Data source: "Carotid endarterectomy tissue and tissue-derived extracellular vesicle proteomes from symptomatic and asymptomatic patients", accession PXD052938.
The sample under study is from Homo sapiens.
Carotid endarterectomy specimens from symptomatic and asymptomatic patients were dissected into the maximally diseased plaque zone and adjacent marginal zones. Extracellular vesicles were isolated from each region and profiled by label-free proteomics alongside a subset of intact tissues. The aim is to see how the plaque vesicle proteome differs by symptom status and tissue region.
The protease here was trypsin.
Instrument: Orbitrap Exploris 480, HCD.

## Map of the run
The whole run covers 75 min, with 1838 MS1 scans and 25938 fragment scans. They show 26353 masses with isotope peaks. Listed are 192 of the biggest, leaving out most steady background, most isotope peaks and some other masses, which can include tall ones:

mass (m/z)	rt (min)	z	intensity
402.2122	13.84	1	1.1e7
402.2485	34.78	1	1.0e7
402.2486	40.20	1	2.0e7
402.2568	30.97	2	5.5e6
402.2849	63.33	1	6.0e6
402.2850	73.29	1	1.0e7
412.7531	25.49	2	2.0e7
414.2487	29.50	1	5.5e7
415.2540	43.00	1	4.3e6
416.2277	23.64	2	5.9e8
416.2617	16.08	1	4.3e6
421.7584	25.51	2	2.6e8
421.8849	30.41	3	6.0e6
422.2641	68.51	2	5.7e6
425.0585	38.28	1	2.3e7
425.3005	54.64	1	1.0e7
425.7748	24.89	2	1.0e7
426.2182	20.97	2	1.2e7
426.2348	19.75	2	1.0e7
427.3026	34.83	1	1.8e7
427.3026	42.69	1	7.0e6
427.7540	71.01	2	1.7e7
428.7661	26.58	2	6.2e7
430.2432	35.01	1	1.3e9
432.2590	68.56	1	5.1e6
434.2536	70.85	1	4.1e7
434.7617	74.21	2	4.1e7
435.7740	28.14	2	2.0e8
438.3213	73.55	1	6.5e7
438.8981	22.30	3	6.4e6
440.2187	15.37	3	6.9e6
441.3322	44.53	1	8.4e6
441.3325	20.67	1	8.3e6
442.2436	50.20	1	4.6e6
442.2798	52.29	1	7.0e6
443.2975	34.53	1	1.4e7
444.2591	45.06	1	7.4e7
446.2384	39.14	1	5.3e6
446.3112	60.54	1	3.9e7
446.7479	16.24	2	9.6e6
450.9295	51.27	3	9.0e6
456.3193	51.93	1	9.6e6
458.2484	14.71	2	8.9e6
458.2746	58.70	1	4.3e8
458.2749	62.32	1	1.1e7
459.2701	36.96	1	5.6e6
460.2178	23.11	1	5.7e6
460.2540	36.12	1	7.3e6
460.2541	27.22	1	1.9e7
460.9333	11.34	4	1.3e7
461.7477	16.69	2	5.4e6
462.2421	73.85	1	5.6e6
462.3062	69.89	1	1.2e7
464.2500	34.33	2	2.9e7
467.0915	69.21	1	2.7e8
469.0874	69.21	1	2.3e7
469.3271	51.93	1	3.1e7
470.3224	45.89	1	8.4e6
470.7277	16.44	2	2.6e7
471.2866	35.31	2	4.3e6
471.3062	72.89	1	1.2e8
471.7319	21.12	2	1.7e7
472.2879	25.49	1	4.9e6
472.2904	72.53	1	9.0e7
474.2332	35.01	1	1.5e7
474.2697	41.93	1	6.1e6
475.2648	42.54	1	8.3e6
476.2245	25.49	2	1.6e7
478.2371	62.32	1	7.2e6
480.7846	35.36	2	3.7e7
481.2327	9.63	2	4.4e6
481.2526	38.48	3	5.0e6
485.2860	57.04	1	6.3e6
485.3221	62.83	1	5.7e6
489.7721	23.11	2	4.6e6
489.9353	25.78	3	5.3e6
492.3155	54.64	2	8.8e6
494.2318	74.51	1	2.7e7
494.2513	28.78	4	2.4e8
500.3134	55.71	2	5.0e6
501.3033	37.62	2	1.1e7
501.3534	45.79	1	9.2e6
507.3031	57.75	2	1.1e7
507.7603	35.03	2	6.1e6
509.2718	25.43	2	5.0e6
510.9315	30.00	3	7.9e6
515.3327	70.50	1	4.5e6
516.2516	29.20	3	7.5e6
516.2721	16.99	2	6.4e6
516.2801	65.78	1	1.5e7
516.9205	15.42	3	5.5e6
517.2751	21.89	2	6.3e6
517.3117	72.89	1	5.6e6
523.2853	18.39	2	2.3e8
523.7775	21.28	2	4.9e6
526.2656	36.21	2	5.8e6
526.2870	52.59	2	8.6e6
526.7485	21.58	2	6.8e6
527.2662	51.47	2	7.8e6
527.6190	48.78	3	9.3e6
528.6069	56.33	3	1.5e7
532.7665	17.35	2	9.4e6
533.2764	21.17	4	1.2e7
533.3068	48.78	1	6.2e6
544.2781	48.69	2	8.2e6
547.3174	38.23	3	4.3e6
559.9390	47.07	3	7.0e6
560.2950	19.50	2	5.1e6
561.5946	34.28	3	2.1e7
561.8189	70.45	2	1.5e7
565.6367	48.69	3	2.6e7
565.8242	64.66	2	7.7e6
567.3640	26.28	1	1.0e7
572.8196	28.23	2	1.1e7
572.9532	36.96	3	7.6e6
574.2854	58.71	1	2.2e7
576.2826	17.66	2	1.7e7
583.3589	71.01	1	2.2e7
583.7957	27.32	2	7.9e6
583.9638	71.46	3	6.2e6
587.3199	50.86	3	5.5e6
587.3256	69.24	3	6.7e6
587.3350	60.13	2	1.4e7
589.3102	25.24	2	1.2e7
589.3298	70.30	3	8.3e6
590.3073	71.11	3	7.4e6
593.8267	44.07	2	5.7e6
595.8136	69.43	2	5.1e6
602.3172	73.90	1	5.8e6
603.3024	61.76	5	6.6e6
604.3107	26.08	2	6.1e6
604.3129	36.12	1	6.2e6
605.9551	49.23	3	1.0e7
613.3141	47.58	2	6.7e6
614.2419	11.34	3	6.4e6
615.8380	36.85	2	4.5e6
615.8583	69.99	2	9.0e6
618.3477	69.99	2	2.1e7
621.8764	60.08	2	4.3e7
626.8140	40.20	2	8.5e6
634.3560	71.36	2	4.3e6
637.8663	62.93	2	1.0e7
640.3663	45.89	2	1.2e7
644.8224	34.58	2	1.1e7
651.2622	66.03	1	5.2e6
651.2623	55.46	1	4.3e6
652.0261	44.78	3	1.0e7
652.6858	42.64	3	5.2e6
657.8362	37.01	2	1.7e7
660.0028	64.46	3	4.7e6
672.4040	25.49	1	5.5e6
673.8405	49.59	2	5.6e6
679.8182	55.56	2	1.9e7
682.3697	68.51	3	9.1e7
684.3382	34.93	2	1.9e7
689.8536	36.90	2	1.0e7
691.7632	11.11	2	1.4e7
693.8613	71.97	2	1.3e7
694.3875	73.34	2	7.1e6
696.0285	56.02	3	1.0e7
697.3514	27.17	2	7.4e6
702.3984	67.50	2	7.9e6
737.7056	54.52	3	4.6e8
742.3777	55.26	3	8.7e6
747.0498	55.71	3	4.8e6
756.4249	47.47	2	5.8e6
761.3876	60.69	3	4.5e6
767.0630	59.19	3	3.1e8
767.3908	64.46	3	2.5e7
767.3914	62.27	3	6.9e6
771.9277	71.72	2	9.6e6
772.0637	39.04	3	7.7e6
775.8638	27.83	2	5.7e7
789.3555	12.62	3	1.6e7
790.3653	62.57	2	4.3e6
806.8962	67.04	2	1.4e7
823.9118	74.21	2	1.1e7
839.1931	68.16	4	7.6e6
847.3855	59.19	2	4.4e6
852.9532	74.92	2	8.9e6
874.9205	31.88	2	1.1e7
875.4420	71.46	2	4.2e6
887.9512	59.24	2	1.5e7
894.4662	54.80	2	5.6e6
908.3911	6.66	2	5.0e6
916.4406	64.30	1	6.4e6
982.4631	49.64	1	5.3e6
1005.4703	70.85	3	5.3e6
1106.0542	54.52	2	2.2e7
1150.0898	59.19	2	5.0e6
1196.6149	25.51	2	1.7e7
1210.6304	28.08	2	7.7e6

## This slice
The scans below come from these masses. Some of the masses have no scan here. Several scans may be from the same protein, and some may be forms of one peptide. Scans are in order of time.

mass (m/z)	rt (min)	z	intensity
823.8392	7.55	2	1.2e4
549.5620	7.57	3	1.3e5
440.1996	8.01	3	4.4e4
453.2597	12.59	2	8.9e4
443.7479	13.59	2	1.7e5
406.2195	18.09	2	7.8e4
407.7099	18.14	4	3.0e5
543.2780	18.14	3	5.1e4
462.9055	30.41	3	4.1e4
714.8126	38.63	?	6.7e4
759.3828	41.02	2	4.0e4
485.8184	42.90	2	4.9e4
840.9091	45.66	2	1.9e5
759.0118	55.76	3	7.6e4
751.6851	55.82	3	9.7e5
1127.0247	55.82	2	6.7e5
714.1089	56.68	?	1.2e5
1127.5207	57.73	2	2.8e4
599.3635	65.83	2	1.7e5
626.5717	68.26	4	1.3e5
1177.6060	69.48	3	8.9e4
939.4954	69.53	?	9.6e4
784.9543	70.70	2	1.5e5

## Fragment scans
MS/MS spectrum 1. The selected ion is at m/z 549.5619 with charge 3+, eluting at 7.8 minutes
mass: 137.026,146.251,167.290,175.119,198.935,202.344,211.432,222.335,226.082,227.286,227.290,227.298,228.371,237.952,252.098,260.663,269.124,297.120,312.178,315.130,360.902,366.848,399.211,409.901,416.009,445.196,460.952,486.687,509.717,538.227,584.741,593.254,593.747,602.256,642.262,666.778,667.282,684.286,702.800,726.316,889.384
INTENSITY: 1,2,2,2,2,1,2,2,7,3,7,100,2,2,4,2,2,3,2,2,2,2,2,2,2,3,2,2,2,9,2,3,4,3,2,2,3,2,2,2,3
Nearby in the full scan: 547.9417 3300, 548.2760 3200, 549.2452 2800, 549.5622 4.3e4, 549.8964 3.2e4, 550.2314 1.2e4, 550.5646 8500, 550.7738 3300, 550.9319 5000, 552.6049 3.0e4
Top hit: ENAEQGEVDM(+15.99)ESHR
Posterior probability: 0.99
Protein: CD99 antigen (CD99, P14209)
Peak annotations:
- y1, 175.119
- y2, 312.178
- y3, 399.211
- y7, 889.384
- y7^2+, 445.196
- y8^2+, 509.717
- y9^2+, 538.227
- y10^2+, 602.256
- y11^2+, 666.778
- b3, 315.130
- y6-CH4SO, 726.316
- y10-H2O^2+, 593.254
- y10-NH3^2+, 593.747
- b2-H2O, 226.082
- b3-H2O, 297.120
- y11^2+ 13C, 667.282

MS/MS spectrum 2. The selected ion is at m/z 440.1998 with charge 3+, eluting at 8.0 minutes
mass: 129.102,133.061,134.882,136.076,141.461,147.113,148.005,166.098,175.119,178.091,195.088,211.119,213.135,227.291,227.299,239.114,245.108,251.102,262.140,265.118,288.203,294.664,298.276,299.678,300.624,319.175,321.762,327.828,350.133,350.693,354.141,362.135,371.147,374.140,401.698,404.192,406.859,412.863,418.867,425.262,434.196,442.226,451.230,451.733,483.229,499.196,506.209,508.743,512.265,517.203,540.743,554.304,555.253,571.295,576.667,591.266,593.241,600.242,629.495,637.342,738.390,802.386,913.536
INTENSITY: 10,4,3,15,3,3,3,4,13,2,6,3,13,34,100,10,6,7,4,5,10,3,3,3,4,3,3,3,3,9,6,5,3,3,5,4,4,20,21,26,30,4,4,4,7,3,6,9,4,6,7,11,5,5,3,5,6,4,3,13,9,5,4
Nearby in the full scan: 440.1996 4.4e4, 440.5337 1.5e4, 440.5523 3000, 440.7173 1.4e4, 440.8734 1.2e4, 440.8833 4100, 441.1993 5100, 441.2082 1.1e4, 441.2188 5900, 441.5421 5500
Top hit: HTN(+0.98)YTM(+15.99)EHIR
Posterior probability: 0.99
Protein: Alpha-actinin-4 (ACTN4, O43707) (or a close relative)
Peak annotations:
- y1, 175.119
- y2, 288.203
- y3, 425.262
- y3^2+, 213.135
- y4, 554.304
- y6, 802.386
- y6^2+, 401.698
- y7^2+, 483.229
- y8^2+, 540.743
- y9^2+, 591.266
- b2, 239.114
- b3, 354.141
- b4, 517.203
- y5-CH4SO, 637.342
- y6-CH4SO, 738.390
- y7-CH4SO^2+, 451.230
- y8-CH4SO^2+, 508.743
- b4-H2O, 499.196
- b5-H2O, 600.242
- b5-H2O^2+, 300.624
- b6-H2O^2+, 374.140
- a2, 211.119
- parent-CH4SO^3+, 418.867
- parent-H2O^3+, 434.196
- immonium Y, 136.076
- y7-CH4SO^2+ 13C, 451.733

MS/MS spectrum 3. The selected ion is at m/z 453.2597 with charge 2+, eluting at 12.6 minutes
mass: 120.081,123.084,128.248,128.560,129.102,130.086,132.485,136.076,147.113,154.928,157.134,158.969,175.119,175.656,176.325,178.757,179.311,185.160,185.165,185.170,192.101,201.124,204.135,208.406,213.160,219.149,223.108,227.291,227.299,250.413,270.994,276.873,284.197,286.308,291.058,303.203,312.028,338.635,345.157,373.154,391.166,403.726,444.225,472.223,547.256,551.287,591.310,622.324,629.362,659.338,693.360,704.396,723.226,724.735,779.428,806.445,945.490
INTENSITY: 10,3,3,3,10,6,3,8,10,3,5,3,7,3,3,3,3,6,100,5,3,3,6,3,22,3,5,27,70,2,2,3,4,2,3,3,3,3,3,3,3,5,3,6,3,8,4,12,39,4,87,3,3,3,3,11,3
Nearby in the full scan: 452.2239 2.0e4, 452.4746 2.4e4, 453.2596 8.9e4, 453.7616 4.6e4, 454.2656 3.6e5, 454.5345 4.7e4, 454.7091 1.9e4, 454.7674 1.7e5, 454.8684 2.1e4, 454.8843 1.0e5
Top hit: VIAAM(+15.99)TVGK
Posterior probability: 0.95
Protein: AP-2 complex subunit beta (AP2B1, P63010)
Peak annotations:
- y1, 147.113
- y2, 204.135
- y3, 303.203
- y5, 551.287
- y6, 622.324
- y7, 693.360
- y8, 806.445
- y8^2+, 403.726
- b2, 213.160
- b3, 284.197
- y1-H2O, 129.102
- y1-NH3, 130.086
- y7-CH4SO, 629.362
- a2, 185.165
- internal TV, 201.124
- internal AAM(+15.99)T, 391.166

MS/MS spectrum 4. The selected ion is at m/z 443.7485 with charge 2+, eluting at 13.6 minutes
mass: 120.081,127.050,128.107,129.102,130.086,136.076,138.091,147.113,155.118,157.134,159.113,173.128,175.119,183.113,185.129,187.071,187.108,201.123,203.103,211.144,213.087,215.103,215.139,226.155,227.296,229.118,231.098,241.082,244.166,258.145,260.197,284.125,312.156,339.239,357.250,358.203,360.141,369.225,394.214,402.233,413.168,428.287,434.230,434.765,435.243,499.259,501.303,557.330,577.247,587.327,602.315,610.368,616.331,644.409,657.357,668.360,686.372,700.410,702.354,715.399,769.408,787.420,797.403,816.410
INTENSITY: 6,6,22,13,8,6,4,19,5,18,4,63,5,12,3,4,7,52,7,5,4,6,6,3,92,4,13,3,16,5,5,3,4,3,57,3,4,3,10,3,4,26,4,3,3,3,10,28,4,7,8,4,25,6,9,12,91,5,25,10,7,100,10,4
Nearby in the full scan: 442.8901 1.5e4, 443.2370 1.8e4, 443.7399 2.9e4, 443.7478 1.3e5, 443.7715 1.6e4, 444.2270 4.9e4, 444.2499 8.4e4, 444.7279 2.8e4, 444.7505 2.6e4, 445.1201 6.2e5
Top hit: VTEEAPLK
Posterior probability: 0.99
Protein: Alpha-1-antitrypsin (SERPINA1, P01009)
Peak annotations:
- y1, 147.113
- y2, 260.197
- y3, 357.250
- y4, 428.287
- y5, 557.330
- y6, 686.372
- y7, 787.420
- y7^2+, 394.214
- b2, 201.123
- y1-H2O, 129.102
- y1-NH3, 130.086
- y3-H2O, 339.239
- y6-H2O, 668.360
- y7-H2O, 769.408
- b2-H2O, 183.113
- b3-H2O, 312.156
- a2, 173.128
- internal TE-CO, 203.103
- internal PL, 211.144
- internal TE-H2O, 213.087
- internal TE, 231.098
- internal TEE, 360.141

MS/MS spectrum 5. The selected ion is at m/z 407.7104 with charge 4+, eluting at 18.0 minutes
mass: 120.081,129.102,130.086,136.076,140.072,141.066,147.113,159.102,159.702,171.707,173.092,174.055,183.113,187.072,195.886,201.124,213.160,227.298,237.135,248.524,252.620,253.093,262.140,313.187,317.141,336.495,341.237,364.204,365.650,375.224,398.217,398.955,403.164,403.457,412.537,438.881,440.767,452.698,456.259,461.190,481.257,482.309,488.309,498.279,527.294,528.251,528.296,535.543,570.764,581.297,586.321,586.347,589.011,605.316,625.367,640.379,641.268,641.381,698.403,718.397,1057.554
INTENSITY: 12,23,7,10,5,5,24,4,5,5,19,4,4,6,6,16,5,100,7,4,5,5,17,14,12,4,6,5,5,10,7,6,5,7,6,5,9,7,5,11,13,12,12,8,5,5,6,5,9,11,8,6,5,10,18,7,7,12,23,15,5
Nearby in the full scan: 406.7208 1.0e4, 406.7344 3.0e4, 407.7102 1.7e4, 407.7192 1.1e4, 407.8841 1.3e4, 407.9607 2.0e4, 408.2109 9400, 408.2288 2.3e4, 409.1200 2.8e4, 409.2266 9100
Top hit: ADHHATN(+0.98)GVVHLIDK
Posterior probability: 0.99
Protein: Transforming growth factor-beta-induced protein ig-h3 (TGFBI, Q15582)
Peak annotations:
- y1, 147.113
- y2, 262.140
- y3, 375.224
- y4, 488.309
- y5, 625.367
- y5^2+, 313.187
- y8^2+, 440.767
- y9^2+, 498.279
- y13^3+, 481.257
- b2, 187.072
- b4, 461.190
- b6^2+, 317.141
- b8^2+, 403.164
- b9^2+, 452.698
- b11^2+, 570.764
- y1-H2O, 129.102
- y1-NH3, 130.086
- b7-H2O^2+, 365.650
- parent-NH3^4+, 403.457

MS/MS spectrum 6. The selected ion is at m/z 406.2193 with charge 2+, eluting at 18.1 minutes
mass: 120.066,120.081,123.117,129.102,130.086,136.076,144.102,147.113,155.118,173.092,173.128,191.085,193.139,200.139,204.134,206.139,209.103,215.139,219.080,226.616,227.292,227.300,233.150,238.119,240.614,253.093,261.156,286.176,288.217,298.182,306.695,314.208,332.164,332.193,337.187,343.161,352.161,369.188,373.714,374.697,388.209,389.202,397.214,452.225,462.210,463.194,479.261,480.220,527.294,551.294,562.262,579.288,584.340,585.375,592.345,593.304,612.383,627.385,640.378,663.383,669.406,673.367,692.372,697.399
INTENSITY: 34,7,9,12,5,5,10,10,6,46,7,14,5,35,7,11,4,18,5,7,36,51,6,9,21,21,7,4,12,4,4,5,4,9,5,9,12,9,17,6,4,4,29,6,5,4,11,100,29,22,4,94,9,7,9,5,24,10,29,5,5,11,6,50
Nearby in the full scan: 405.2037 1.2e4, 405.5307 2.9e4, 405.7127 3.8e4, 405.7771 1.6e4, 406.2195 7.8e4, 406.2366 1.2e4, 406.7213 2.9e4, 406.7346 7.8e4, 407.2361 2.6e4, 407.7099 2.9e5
Top hit: HDVQVLT
Posterior probability: 0.95
Protein: Chondroitin sulfate proteoglycan 4 (CSPG4, Q6UVK1)
Peak annotations:
- y1, 120.066
- y2, 233.150
- b2, 253.093
- b3, 352.161
- b4, 480.220
- b4^2+, 240.614
- b5, 579.288
- b6, 692.372
- y2-H2O, 215.139
- y3-H2O, 314.208
- b4-H2O, 462.210
- b4-NH3, 463.194
- b5-NH3, 562.262
- a4, 452.225
- a5, 551.294
- parent-H2O^2+, 397.214
- internal DVQ, 343.161

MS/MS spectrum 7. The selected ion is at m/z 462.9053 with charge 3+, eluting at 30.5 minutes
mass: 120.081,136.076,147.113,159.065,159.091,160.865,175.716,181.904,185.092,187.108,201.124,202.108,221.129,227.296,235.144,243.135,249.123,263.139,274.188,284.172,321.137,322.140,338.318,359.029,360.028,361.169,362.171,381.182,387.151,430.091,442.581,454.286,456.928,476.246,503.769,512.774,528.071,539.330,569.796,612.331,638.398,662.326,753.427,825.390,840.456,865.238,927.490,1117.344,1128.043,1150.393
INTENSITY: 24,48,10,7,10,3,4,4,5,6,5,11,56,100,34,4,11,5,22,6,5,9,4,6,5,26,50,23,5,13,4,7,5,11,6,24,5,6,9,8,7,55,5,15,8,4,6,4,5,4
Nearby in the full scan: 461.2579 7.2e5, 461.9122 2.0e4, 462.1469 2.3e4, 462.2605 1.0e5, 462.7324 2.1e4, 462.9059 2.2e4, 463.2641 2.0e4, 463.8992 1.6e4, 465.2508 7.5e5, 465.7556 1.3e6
Top hit: TFNPSSDVAALHK
Posterior probability: 0.99
Protein: Annexin A1 (ANXA1, P04083)
Peak annotations:
- y1, 147.113
- y2, 284.172
- y5, 539.330
- y6, 638.398
- y7, 753.427
- y8, 840.456
- y9, 927.490
- y10^2+, 512.774
- y11^2+, 569.796
- b2, 249.123
- y10-H2O^2+, 503.769
- a2, 221.129
- internal PSSD, 387.151
- immonium F, 120.081

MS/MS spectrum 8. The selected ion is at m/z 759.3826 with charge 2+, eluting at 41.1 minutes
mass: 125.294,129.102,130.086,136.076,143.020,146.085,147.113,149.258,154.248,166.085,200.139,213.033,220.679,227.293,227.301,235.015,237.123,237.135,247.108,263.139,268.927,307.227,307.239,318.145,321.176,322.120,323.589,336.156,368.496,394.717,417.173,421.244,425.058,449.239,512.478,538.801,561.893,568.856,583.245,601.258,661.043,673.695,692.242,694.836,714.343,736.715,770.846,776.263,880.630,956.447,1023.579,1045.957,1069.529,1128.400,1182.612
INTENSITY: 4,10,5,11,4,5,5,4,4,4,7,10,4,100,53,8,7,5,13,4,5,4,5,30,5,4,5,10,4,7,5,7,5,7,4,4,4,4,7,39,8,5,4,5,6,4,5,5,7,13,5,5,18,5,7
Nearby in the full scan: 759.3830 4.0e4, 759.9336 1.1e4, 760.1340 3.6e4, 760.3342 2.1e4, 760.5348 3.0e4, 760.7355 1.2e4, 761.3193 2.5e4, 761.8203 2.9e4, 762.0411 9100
Top hit: YTAILNQIPSHSSS
Posterior probability: 0.90
Protein: Collagen alpha-1(XIV) chain (COL14A1, Q05707)
Peak annotations:
- y4, 417.173
- y6, 601.258
- y7, 714.343
- y9, 956.447
- y10, 1069.529
- y11, 1182.612
- b3, 336.156
- b4, 449.239
- y6-H2O, 583.245
- b2-H2O, 247.108
- b3-H2O, 318.145
- a2, 237.123
- a4, 421.244
- immonium Y, 136.076

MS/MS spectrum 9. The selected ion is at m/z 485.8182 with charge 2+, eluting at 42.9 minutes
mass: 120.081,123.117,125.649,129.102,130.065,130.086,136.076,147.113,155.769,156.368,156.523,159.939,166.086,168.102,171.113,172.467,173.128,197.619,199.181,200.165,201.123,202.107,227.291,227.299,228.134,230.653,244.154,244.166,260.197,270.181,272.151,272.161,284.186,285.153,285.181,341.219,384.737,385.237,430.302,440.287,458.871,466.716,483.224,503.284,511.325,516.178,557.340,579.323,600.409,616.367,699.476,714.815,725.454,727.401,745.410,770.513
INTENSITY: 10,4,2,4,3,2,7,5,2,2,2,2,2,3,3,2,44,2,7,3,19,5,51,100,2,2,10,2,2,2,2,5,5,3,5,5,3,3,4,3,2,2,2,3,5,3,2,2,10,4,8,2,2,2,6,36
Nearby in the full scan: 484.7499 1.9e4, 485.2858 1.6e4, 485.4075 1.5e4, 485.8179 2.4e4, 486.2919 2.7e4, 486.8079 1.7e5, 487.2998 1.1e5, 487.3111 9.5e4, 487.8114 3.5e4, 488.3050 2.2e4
Top hit: TVAVGIVAIK
Posterior probability: 0.99
Protein: Fibroblast growth factor 7 (FGF7, P21781)
Peak annotations:
- y1, 147.113
- y2, 260.197
- y4, 430.302
- y6, 600.409
- y7, 699.476
- y8, 770.513
- b2, 201.123
- b3, 272.161
- y1-H2O, 129.102
- y1-NH3, 130.086
- a2, 173.128
- a3, 244.166
- internal AVG, 228.134
- internal VAV, 270.181
- internal AVGI, 341.219

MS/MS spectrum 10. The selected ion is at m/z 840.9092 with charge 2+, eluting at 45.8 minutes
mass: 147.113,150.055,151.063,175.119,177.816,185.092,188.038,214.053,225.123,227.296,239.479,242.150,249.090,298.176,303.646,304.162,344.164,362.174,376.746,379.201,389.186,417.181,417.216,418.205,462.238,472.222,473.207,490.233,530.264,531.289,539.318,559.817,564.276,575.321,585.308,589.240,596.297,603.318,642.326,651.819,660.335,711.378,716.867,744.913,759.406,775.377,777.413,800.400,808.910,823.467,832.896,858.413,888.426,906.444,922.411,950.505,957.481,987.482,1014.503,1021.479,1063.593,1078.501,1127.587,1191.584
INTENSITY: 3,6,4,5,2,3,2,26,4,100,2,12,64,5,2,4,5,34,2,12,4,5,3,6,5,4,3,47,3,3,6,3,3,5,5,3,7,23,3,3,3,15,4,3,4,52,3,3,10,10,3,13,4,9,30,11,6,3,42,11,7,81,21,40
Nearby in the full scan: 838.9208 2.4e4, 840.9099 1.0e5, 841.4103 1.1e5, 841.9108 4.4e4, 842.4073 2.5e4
Top hit: TM(+15.99)LQIGVM(+31.99)PMLNER
Posterior probability: 0.60
Other candidates: TM(+15.99)LQIGVMPM(+31.99)LNER (prob. 0.30)
Protein: Phospholipid transfer protein (PLTP, P55058)
Peak annotations under the best match:
- y1, 175.119
- y2, 304.162
- y3, 418.205
- y4, 531.289
- y7, 922.411
- y8, 1021.479
- y9, 1078.501
- y10, 1191.584
- y10^2+, 596.297
- y12^2+, 716.867
- b2, 249.090
- b3, 362.174
- b4, 490.233
- b5, 603.318
- b6, 660.335
- b7, 759.406
- b2-CH4SO, 185.092
- b3-CH4SO, 298.176
- b3-H2O, 344.164
- b4-H2O, 472.222
- b4-NH3, 473.207
- b5-CH4SO, 539.318
- b5-H2O, 585.308
- b6-H2O, 642.326
- a4, 462.238
- a5, 575.321
- parent-CH4SO^2+, 808.910
- internal LQ, 242.150
- internal M(+15.99)LQ, 389.186
- internal GVM(+31.99)P, 417.181

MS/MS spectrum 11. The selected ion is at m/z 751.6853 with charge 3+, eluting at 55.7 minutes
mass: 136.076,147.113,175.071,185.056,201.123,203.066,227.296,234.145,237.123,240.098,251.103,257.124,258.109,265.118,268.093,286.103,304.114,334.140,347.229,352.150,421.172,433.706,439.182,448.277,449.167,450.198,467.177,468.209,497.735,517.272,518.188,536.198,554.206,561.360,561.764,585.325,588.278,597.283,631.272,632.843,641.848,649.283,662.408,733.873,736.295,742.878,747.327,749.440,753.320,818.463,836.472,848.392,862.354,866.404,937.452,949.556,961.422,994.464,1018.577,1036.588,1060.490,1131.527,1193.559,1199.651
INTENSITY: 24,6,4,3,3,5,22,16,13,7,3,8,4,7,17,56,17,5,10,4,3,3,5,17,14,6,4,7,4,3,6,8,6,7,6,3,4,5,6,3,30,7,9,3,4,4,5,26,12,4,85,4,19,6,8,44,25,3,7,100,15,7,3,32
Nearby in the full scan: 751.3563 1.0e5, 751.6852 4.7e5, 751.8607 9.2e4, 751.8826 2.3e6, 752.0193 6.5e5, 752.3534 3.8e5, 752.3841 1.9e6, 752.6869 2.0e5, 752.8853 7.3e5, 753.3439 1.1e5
Top hit: QFYDQALQQAVVDDDANNAK
Posterior probability: 0.99
Protein: CD81 antigen (CD81, P60033)
Peak annotations:
- y1, 147.113
- y5, 517.272
- y7, 747.327
- y8, 862.354
- y9, 961.422
- y10, 1060.490
- y11, 1131.527
- b6, 753.320
- b7, 866.404
- b8, 994.464
- b10, 1193.559
- y2-NH3, 201.123
- b6-NH3, 736.295
- b7-H2O, 848.392
- immonium Y, 136.076

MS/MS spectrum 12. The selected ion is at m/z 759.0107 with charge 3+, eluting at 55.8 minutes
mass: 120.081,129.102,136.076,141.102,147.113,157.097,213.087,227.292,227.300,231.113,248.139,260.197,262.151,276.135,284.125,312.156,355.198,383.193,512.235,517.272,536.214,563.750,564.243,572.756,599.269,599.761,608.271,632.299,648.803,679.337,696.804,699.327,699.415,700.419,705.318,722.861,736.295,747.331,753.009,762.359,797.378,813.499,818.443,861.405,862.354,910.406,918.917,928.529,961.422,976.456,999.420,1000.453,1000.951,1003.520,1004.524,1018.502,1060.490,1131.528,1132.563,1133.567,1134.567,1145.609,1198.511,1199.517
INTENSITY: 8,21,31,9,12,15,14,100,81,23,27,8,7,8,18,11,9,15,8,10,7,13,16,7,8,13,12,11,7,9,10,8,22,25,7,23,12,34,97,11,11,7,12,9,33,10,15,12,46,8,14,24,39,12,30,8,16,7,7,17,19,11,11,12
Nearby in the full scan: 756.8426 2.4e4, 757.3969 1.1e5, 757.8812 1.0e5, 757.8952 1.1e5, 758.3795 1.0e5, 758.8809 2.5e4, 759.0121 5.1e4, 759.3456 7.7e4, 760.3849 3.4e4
Top hit: no reliable match

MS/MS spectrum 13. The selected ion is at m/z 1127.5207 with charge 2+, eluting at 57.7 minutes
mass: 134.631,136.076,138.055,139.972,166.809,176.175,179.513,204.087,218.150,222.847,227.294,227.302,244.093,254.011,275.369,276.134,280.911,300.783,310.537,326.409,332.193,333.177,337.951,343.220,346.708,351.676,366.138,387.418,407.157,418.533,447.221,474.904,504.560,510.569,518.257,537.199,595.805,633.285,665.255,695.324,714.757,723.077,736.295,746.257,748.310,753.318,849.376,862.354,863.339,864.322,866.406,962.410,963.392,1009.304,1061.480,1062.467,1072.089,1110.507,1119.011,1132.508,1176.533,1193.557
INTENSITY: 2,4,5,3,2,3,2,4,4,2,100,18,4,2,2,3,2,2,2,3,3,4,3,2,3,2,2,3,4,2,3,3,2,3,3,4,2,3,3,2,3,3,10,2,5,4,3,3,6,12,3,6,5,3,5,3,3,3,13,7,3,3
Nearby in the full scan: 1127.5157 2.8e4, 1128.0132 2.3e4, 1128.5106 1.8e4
Against scan 11, this peptide measures about 0.99 Da heavier. Shared peaks include that scan's b6, b7 and b10. Shifted by that mass: that scan's y5 to 518.257, y7 to 748.310, y8 to 863.339, y9 to 962.410, y10 to 1061.480.
Top hit: QFYDQALQQAVVDDDANN(+0.98)AK
Posterior probability: 0.55
Other candidates: QFYDQALQQAVVDDDAN(+0.98)NAK (prob. 0.40)
Protein: CD81 antigen (CD81, P60033)
Peak annotations under the best match:
- y2, 218.150
- y3, 333.177
- y4, 447.221
- y5, 518.257
- y6, 633.285
- y7, 748.310
- y8, 863.339
- y9, 962.410
- y10, 1061.480
- y11, 1132.508
- b2, 276.134
- b6, 753.318
- b7, 866.406
- b10, 1193.557
- b4-NH3, 537.199
- b5-NH3, 665.255
- b6-NH3, 736.295
- b7-NH3, 849.376
- b10-NH3, 1176.533
- parent-NH3^2+, 1119.011
- internal YDQ, 407.157
- immonium Y, 136.076

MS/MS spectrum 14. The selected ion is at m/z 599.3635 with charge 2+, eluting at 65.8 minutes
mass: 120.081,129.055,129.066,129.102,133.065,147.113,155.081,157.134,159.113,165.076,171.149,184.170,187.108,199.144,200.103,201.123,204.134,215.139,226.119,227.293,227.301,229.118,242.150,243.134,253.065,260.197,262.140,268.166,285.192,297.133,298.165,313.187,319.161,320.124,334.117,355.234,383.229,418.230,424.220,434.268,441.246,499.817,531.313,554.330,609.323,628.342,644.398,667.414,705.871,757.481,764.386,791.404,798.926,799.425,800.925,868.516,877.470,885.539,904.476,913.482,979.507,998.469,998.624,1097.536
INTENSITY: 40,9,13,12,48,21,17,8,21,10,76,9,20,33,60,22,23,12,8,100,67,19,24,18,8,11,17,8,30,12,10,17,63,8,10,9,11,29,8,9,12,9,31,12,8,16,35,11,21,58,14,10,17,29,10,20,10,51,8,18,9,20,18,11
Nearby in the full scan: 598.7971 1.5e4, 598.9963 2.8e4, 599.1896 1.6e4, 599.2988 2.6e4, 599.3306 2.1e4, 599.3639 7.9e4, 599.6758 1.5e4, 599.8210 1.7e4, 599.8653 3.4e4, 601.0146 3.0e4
Top hit: AGALQLLLVGDK
Posterior probability: 0.99
Protein: Phospholipid transfer protein (PLTP, P55058)
Peak annotations:
- y1, 147.113
- y2, 262.140
- y3, 319.161
- y4, 418.230
- y5, 531.313
- y6, 644.398
- y7, 757.481
- y8, 885.539
- y9, 998.624
- y9^2+, 499.817
- b2, 129.066
- b3, 200.103
- b4, 313.187
- b5, 441.246
- b6, 554.330
- b7, 667.414
- y1-H2O, 129.102
- y8-NH3, 868.516
- y8-H2O^2+, 434.268
- b5-NH3, 424.220
- a4, 285.192
- internal GAL, 242.150
- internal LQL, 355.234

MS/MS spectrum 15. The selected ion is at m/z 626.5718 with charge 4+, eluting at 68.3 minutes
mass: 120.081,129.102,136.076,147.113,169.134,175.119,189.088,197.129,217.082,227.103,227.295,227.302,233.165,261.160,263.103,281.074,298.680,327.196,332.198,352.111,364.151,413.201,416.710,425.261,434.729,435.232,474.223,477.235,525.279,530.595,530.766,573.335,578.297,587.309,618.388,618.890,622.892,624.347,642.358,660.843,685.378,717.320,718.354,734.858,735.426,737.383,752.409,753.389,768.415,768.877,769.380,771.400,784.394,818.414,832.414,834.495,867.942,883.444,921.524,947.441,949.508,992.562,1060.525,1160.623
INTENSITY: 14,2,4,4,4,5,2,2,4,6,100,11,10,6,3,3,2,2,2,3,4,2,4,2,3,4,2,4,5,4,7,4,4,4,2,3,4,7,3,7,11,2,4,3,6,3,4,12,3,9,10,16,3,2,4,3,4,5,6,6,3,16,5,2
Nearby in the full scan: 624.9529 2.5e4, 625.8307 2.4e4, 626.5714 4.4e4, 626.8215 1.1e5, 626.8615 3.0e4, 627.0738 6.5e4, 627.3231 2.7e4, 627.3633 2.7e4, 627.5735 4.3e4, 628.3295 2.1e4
Top hit: ESGRLVEPVTDFLLDM(+15.99)PYHIR
Posterior probability: 0.99
Protein: Platelet-derived growth factor receptor beta (PDGFRB, P09619)
Peak annotations:
- y1, 175.119
- y3, 425.261
- y5, 685.378
- y6, 832.414
- y6^2+, 416.710
- y7, 947.441
- y7^2+, 474.223
- y8, 1060.525
- y8^2+, 530.766
- y9^2+, 587.309
- y10^2+, 660.843
- y11^2+, 718.354
- y12^2+, 768.877
- y13^2+, 818.414
- y14^3+, 578.297
- b2, 217.082
- b6, 642.358
- b7, 771.400
- b8^2+, 434.729
- y6-CH4SO, 768.415
- y7-CH4SO, 883.444
- b5-H2O, 525.279
- b6-H2O, 624.347
- b7-H2O, 753.389
- b9-H2O, 949.508
- a2, 189.088
- internal TDF, 364.151
- internal PVTD, 413.201
- internal TDFL, 477.235
- immonium F, 120.081
- immonium Y, 136.076
- y12^2+ 13C, 769.380

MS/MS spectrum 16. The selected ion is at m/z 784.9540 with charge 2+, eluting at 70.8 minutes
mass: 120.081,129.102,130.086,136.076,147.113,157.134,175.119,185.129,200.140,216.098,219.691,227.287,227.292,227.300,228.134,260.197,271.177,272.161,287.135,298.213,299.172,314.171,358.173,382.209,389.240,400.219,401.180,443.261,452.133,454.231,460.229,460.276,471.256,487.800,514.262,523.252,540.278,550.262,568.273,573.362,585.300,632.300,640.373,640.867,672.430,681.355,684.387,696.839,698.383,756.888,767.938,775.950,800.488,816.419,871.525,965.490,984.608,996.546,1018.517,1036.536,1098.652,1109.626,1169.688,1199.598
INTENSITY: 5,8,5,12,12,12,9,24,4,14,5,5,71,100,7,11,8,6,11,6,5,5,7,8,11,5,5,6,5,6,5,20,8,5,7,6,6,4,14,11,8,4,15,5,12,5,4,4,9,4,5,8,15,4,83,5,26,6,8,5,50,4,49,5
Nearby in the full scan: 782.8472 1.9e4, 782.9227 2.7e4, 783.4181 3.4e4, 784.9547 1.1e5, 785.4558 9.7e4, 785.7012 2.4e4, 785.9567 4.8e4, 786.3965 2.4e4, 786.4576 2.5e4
Top hit: LASQANIAQVLAELK
Posterior probability: 0.99
Protein: AP-2 complex subunit beta (AP2B1, P63010) (or a close relative)
Peak annotations:
- y1, 147.113
- y2, 260.197
- y3, 389.240
- y4, 460.276
- y5, 573.362
- y6, 672.430
- y7, 800.488
- y8, 871.525
- y9, 984.608
- y10, 1098.652
- y11, 1169.688
- b2, 185.129
- b3, 272.161
- b4, 400.219
- b5, 471.256
- b6, 585.300
- b7, 698.383
- b10, 996.546
- b11, 1109.626
- y1-H2O, 129.102
- y1-NH3, 130.086
- y12-H2O^2+, 640.373
- y12-NH3^2+, 640.867
- b4-H2O, 382.209
- b5-NH3, 454.231
- b6-NH3, 568.273
- b7-NH3, 681.355
- a2, 157.134
- a5, 443.261
- parent-H2O^2+, 775.950
- internal NI-CO, 200.140
- internal SQ, 216.098
- internal NI, 228.134
- internal ASQ, 287.135
- internal ANI, 299.172
- internal LAE, 314.171
- internal ASQA, 358.173
- internal SQAN, 401.180

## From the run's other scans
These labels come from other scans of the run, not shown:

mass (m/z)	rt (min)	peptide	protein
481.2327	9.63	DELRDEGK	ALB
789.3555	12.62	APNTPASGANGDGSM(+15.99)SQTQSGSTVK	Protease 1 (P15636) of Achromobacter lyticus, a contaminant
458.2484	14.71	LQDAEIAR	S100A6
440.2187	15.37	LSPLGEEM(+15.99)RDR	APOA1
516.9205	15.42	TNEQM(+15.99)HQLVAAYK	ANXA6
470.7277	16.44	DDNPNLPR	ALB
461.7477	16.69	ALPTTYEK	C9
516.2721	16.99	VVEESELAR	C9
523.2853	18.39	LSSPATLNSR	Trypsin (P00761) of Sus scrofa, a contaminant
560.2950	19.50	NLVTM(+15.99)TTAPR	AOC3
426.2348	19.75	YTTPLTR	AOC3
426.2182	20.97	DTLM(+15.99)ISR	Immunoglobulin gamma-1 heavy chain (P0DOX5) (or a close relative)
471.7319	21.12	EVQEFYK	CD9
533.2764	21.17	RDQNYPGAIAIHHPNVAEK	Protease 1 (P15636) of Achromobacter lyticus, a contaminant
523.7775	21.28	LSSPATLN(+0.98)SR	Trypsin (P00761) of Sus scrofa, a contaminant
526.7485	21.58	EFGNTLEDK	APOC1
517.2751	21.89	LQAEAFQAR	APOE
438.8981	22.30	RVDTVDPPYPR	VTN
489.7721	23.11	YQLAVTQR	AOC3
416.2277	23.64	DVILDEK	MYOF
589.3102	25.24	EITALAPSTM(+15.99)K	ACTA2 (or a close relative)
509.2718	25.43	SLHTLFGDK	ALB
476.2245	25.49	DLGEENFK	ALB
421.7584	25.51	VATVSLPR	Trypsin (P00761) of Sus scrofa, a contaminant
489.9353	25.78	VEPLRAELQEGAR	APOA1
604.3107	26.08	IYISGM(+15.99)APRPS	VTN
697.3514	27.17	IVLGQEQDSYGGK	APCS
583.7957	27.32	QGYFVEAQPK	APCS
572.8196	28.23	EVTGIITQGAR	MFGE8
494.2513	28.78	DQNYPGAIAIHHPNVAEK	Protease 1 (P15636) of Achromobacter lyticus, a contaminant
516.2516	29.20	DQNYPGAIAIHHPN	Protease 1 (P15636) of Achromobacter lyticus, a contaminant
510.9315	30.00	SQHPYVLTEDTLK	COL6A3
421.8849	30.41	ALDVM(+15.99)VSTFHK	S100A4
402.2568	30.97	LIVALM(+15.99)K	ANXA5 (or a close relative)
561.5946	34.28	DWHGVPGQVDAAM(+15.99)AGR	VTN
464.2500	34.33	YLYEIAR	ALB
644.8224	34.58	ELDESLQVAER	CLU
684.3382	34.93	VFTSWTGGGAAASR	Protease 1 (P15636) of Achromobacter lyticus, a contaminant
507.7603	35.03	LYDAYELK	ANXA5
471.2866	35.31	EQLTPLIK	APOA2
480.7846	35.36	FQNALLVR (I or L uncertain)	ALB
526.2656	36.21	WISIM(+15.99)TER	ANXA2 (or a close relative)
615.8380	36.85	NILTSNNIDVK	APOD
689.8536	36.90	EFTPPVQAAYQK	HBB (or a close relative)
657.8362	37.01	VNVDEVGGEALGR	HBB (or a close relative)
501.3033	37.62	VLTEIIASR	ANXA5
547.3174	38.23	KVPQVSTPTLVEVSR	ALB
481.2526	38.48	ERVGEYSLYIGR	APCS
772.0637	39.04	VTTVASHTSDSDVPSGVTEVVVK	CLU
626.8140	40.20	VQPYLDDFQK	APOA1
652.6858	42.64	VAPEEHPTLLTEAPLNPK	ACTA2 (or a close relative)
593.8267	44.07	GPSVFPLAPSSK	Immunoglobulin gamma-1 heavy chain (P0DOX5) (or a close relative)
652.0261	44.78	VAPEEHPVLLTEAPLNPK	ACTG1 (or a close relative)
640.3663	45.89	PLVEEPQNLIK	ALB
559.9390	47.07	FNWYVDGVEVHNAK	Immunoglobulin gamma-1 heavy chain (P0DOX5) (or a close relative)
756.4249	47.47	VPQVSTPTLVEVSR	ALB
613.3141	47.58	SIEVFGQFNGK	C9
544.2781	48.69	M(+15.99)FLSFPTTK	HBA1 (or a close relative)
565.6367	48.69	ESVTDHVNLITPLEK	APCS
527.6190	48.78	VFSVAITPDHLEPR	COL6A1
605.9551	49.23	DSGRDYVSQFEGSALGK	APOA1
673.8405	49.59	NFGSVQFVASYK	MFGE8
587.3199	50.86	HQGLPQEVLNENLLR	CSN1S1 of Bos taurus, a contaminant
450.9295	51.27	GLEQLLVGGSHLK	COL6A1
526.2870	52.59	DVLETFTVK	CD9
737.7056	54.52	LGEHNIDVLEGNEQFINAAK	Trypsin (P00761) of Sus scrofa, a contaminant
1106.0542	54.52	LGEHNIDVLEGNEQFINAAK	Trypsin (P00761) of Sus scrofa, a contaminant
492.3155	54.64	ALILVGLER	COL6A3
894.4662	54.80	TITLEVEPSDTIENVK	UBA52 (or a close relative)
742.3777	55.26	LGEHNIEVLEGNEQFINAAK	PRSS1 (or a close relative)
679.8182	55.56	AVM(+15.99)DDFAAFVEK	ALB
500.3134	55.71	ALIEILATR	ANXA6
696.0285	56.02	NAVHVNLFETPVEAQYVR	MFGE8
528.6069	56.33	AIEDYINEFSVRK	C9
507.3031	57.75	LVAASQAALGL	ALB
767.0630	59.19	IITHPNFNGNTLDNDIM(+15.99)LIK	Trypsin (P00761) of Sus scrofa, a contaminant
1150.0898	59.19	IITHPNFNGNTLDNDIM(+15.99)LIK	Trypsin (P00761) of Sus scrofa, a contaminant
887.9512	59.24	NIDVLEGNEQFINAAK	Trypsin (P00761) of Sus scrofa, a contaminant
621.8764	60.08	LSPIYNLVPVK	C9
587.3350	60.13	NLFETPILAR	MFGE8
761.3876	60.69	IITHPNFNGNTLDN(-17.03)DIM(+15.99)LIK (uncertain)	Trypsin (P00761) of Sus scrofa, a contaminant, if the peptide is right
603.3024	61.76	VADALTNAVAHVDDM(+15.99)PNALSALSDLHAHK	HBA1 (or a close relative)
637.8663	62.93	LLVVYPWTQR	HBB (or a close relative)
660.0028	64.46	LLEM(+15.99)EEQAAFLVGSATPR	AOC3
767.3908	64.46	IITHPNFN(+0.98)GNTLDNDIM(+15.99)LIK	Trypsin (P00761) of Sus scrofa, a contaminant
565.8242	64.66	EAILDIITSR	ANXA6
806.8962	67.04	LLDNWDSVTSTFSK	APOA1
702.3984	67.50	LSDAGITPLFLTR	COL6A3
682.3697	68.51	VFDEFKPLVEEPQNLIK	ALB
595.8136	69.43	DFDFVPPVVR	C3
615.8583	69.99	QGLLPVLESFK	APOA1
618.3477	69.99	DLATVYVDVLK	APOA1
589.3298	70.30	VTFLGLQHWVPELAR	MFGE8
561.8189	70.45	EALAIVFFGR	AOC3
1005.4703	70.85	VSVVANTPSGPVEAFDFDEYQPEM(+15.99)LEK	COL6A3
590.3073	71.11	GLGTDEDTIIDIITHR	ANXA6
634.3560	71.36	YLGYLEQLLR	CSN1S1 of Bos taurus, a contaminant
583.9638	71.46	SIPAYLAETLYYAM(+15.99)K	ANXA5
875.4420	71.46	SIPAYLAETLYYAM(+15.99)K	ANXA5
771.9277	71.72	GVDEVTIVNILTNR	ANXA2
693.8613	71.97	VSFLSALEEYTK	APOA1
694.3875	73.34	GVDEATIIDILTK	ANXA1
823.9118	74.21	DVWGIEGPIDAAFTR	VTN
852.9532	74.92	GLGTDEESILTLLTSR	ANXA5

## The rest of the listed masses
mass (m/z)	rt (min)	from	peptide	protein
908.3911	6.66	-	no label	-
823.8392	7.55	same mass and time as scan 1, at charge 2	ENAEQGEVDM(+15.99)ESHR	CD99
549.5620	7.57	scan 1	ENAEQGEVDM(+15.99)ESHR	CD99
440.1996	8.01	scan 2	HTN(+0.98)YTM(+15.99)EHIR	ACTN4 (or a close relative)
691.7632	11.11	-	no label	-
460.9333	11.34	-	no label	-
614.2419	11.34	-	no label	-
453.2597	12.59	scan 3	VIAAM(+15.99)TVGK	AP2B1
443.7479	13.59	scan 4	VTEEAPLK	SERPINA1
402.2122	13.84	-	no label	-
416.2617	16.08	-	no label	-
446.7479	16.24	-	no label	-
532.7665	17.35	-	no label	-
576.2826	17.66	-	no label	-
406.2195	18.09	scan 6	HDVQVLT	CSPG4
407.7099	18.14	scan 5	ADHHATN(+0.98)GVVHLIDK	TGFBI
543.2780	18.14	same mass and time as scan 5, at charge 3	ADHHATN(+0.98)GVVHLIDK	TGFBI
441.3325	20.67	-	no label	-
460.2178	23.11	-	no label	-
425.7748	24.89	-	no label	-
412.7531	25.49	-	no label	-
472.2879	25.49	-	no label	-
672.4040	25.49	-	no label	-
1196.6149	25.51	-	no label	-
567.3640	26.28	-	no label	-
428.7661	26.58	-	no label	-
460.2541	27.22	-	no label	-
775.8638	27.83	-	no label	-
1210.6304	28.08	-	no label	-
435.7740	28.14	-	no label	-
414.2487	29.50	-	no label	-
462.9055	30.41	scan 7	TFNPSSDVAALHK	ANXA1
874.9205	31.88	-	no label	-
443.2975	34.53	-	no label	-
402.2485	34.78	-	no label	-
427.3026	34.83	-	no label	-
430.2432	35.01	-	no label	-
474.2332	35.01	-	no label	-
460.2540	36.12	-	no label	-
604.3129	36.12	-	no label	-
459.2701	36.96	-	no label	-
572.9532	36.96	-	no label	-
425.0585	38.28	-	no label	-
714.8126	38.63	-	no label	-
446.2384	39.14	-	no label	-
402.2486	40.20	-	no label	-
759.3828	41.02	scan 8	YTAILNQIPSHSSS	COL14A1
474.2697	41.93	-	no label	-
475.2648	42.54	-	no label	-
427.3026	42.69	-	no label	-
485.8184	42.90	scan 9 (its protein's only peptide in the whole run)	TVAVGIVAIK	FGF7 (rests on one peptide)
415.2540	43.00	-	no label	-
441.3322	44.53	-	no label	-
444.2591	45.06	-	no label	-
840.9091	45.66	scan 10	TM(+15.99)LQIGVM(+31.99)PMLNER (site uncertain)	PLTP
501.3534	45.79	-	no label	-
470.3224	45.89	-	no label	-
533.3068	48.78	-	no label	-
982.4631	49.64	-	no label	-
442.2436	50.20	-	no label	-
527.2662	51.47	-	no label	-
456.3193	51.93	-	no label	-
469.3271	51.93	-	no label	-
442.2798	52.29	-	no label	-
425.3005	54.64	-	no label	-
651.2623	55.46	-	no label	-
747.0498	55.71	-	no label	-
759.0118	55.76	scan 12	no label	-
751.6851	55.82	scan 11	QFYDQALQQAVVDDDANNAK	CD81
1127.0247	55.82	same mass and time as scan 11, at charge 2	QFYDQALQQAVVDDDANNAK	CD81
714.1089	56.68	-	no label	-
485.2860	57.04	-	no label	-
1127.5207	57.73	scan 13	QFYDQALQQAVVDDDANN(+0.98)AK (site uncertain)	CD81
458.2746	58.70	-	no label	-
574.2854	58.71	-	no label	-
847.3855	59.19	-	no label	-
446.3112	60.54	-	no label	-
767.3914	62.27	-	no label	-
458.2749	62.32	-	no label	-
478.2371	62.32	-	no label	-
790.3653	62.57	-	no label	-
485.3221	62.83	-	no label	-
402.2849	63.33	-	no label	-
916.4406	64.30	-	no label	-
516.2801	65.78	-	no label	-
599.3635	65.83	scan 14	AGALQLLLVGDK	PLTP
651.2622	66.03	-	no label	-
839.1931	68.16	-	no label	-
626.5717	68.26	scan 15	ESGRLVEPVTDFLLDM(+15.99)PYHIR	PDGFRB
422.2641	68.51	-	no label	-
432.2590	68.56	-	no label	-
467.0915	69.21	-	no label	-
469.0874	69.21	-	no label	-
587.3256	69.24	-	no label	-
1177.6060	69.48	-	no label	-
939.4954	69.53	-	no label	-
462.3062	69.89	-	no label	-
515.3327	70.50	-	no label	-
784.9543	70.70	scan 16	LASQANIAQVLAELK	AP2B1 (or a close relative)
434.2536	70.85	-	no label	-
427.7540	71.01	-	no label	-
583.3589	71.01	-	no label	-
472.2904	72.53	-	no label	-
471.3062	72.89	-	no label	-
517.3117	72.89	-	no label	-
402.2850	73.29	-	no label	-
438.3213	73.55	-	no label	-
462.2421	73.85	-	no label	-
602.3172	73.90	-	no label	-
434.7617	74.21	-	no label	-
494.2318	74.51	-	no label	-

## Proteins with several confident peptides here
- Scans 3 and 16: 2 peptides of AP-2 complex subunit beta (AP2B1, P63010). These scans cover residues 37-45 and 345-359 of its 937 residues. 1 of the peptides could also come from a close relative.
- Scans 10 and 14: 2 peptides of Phospholipid transfer protein (PLTP, P55058). These scans cover residues 283-294 and 416-429 of its 493 residues.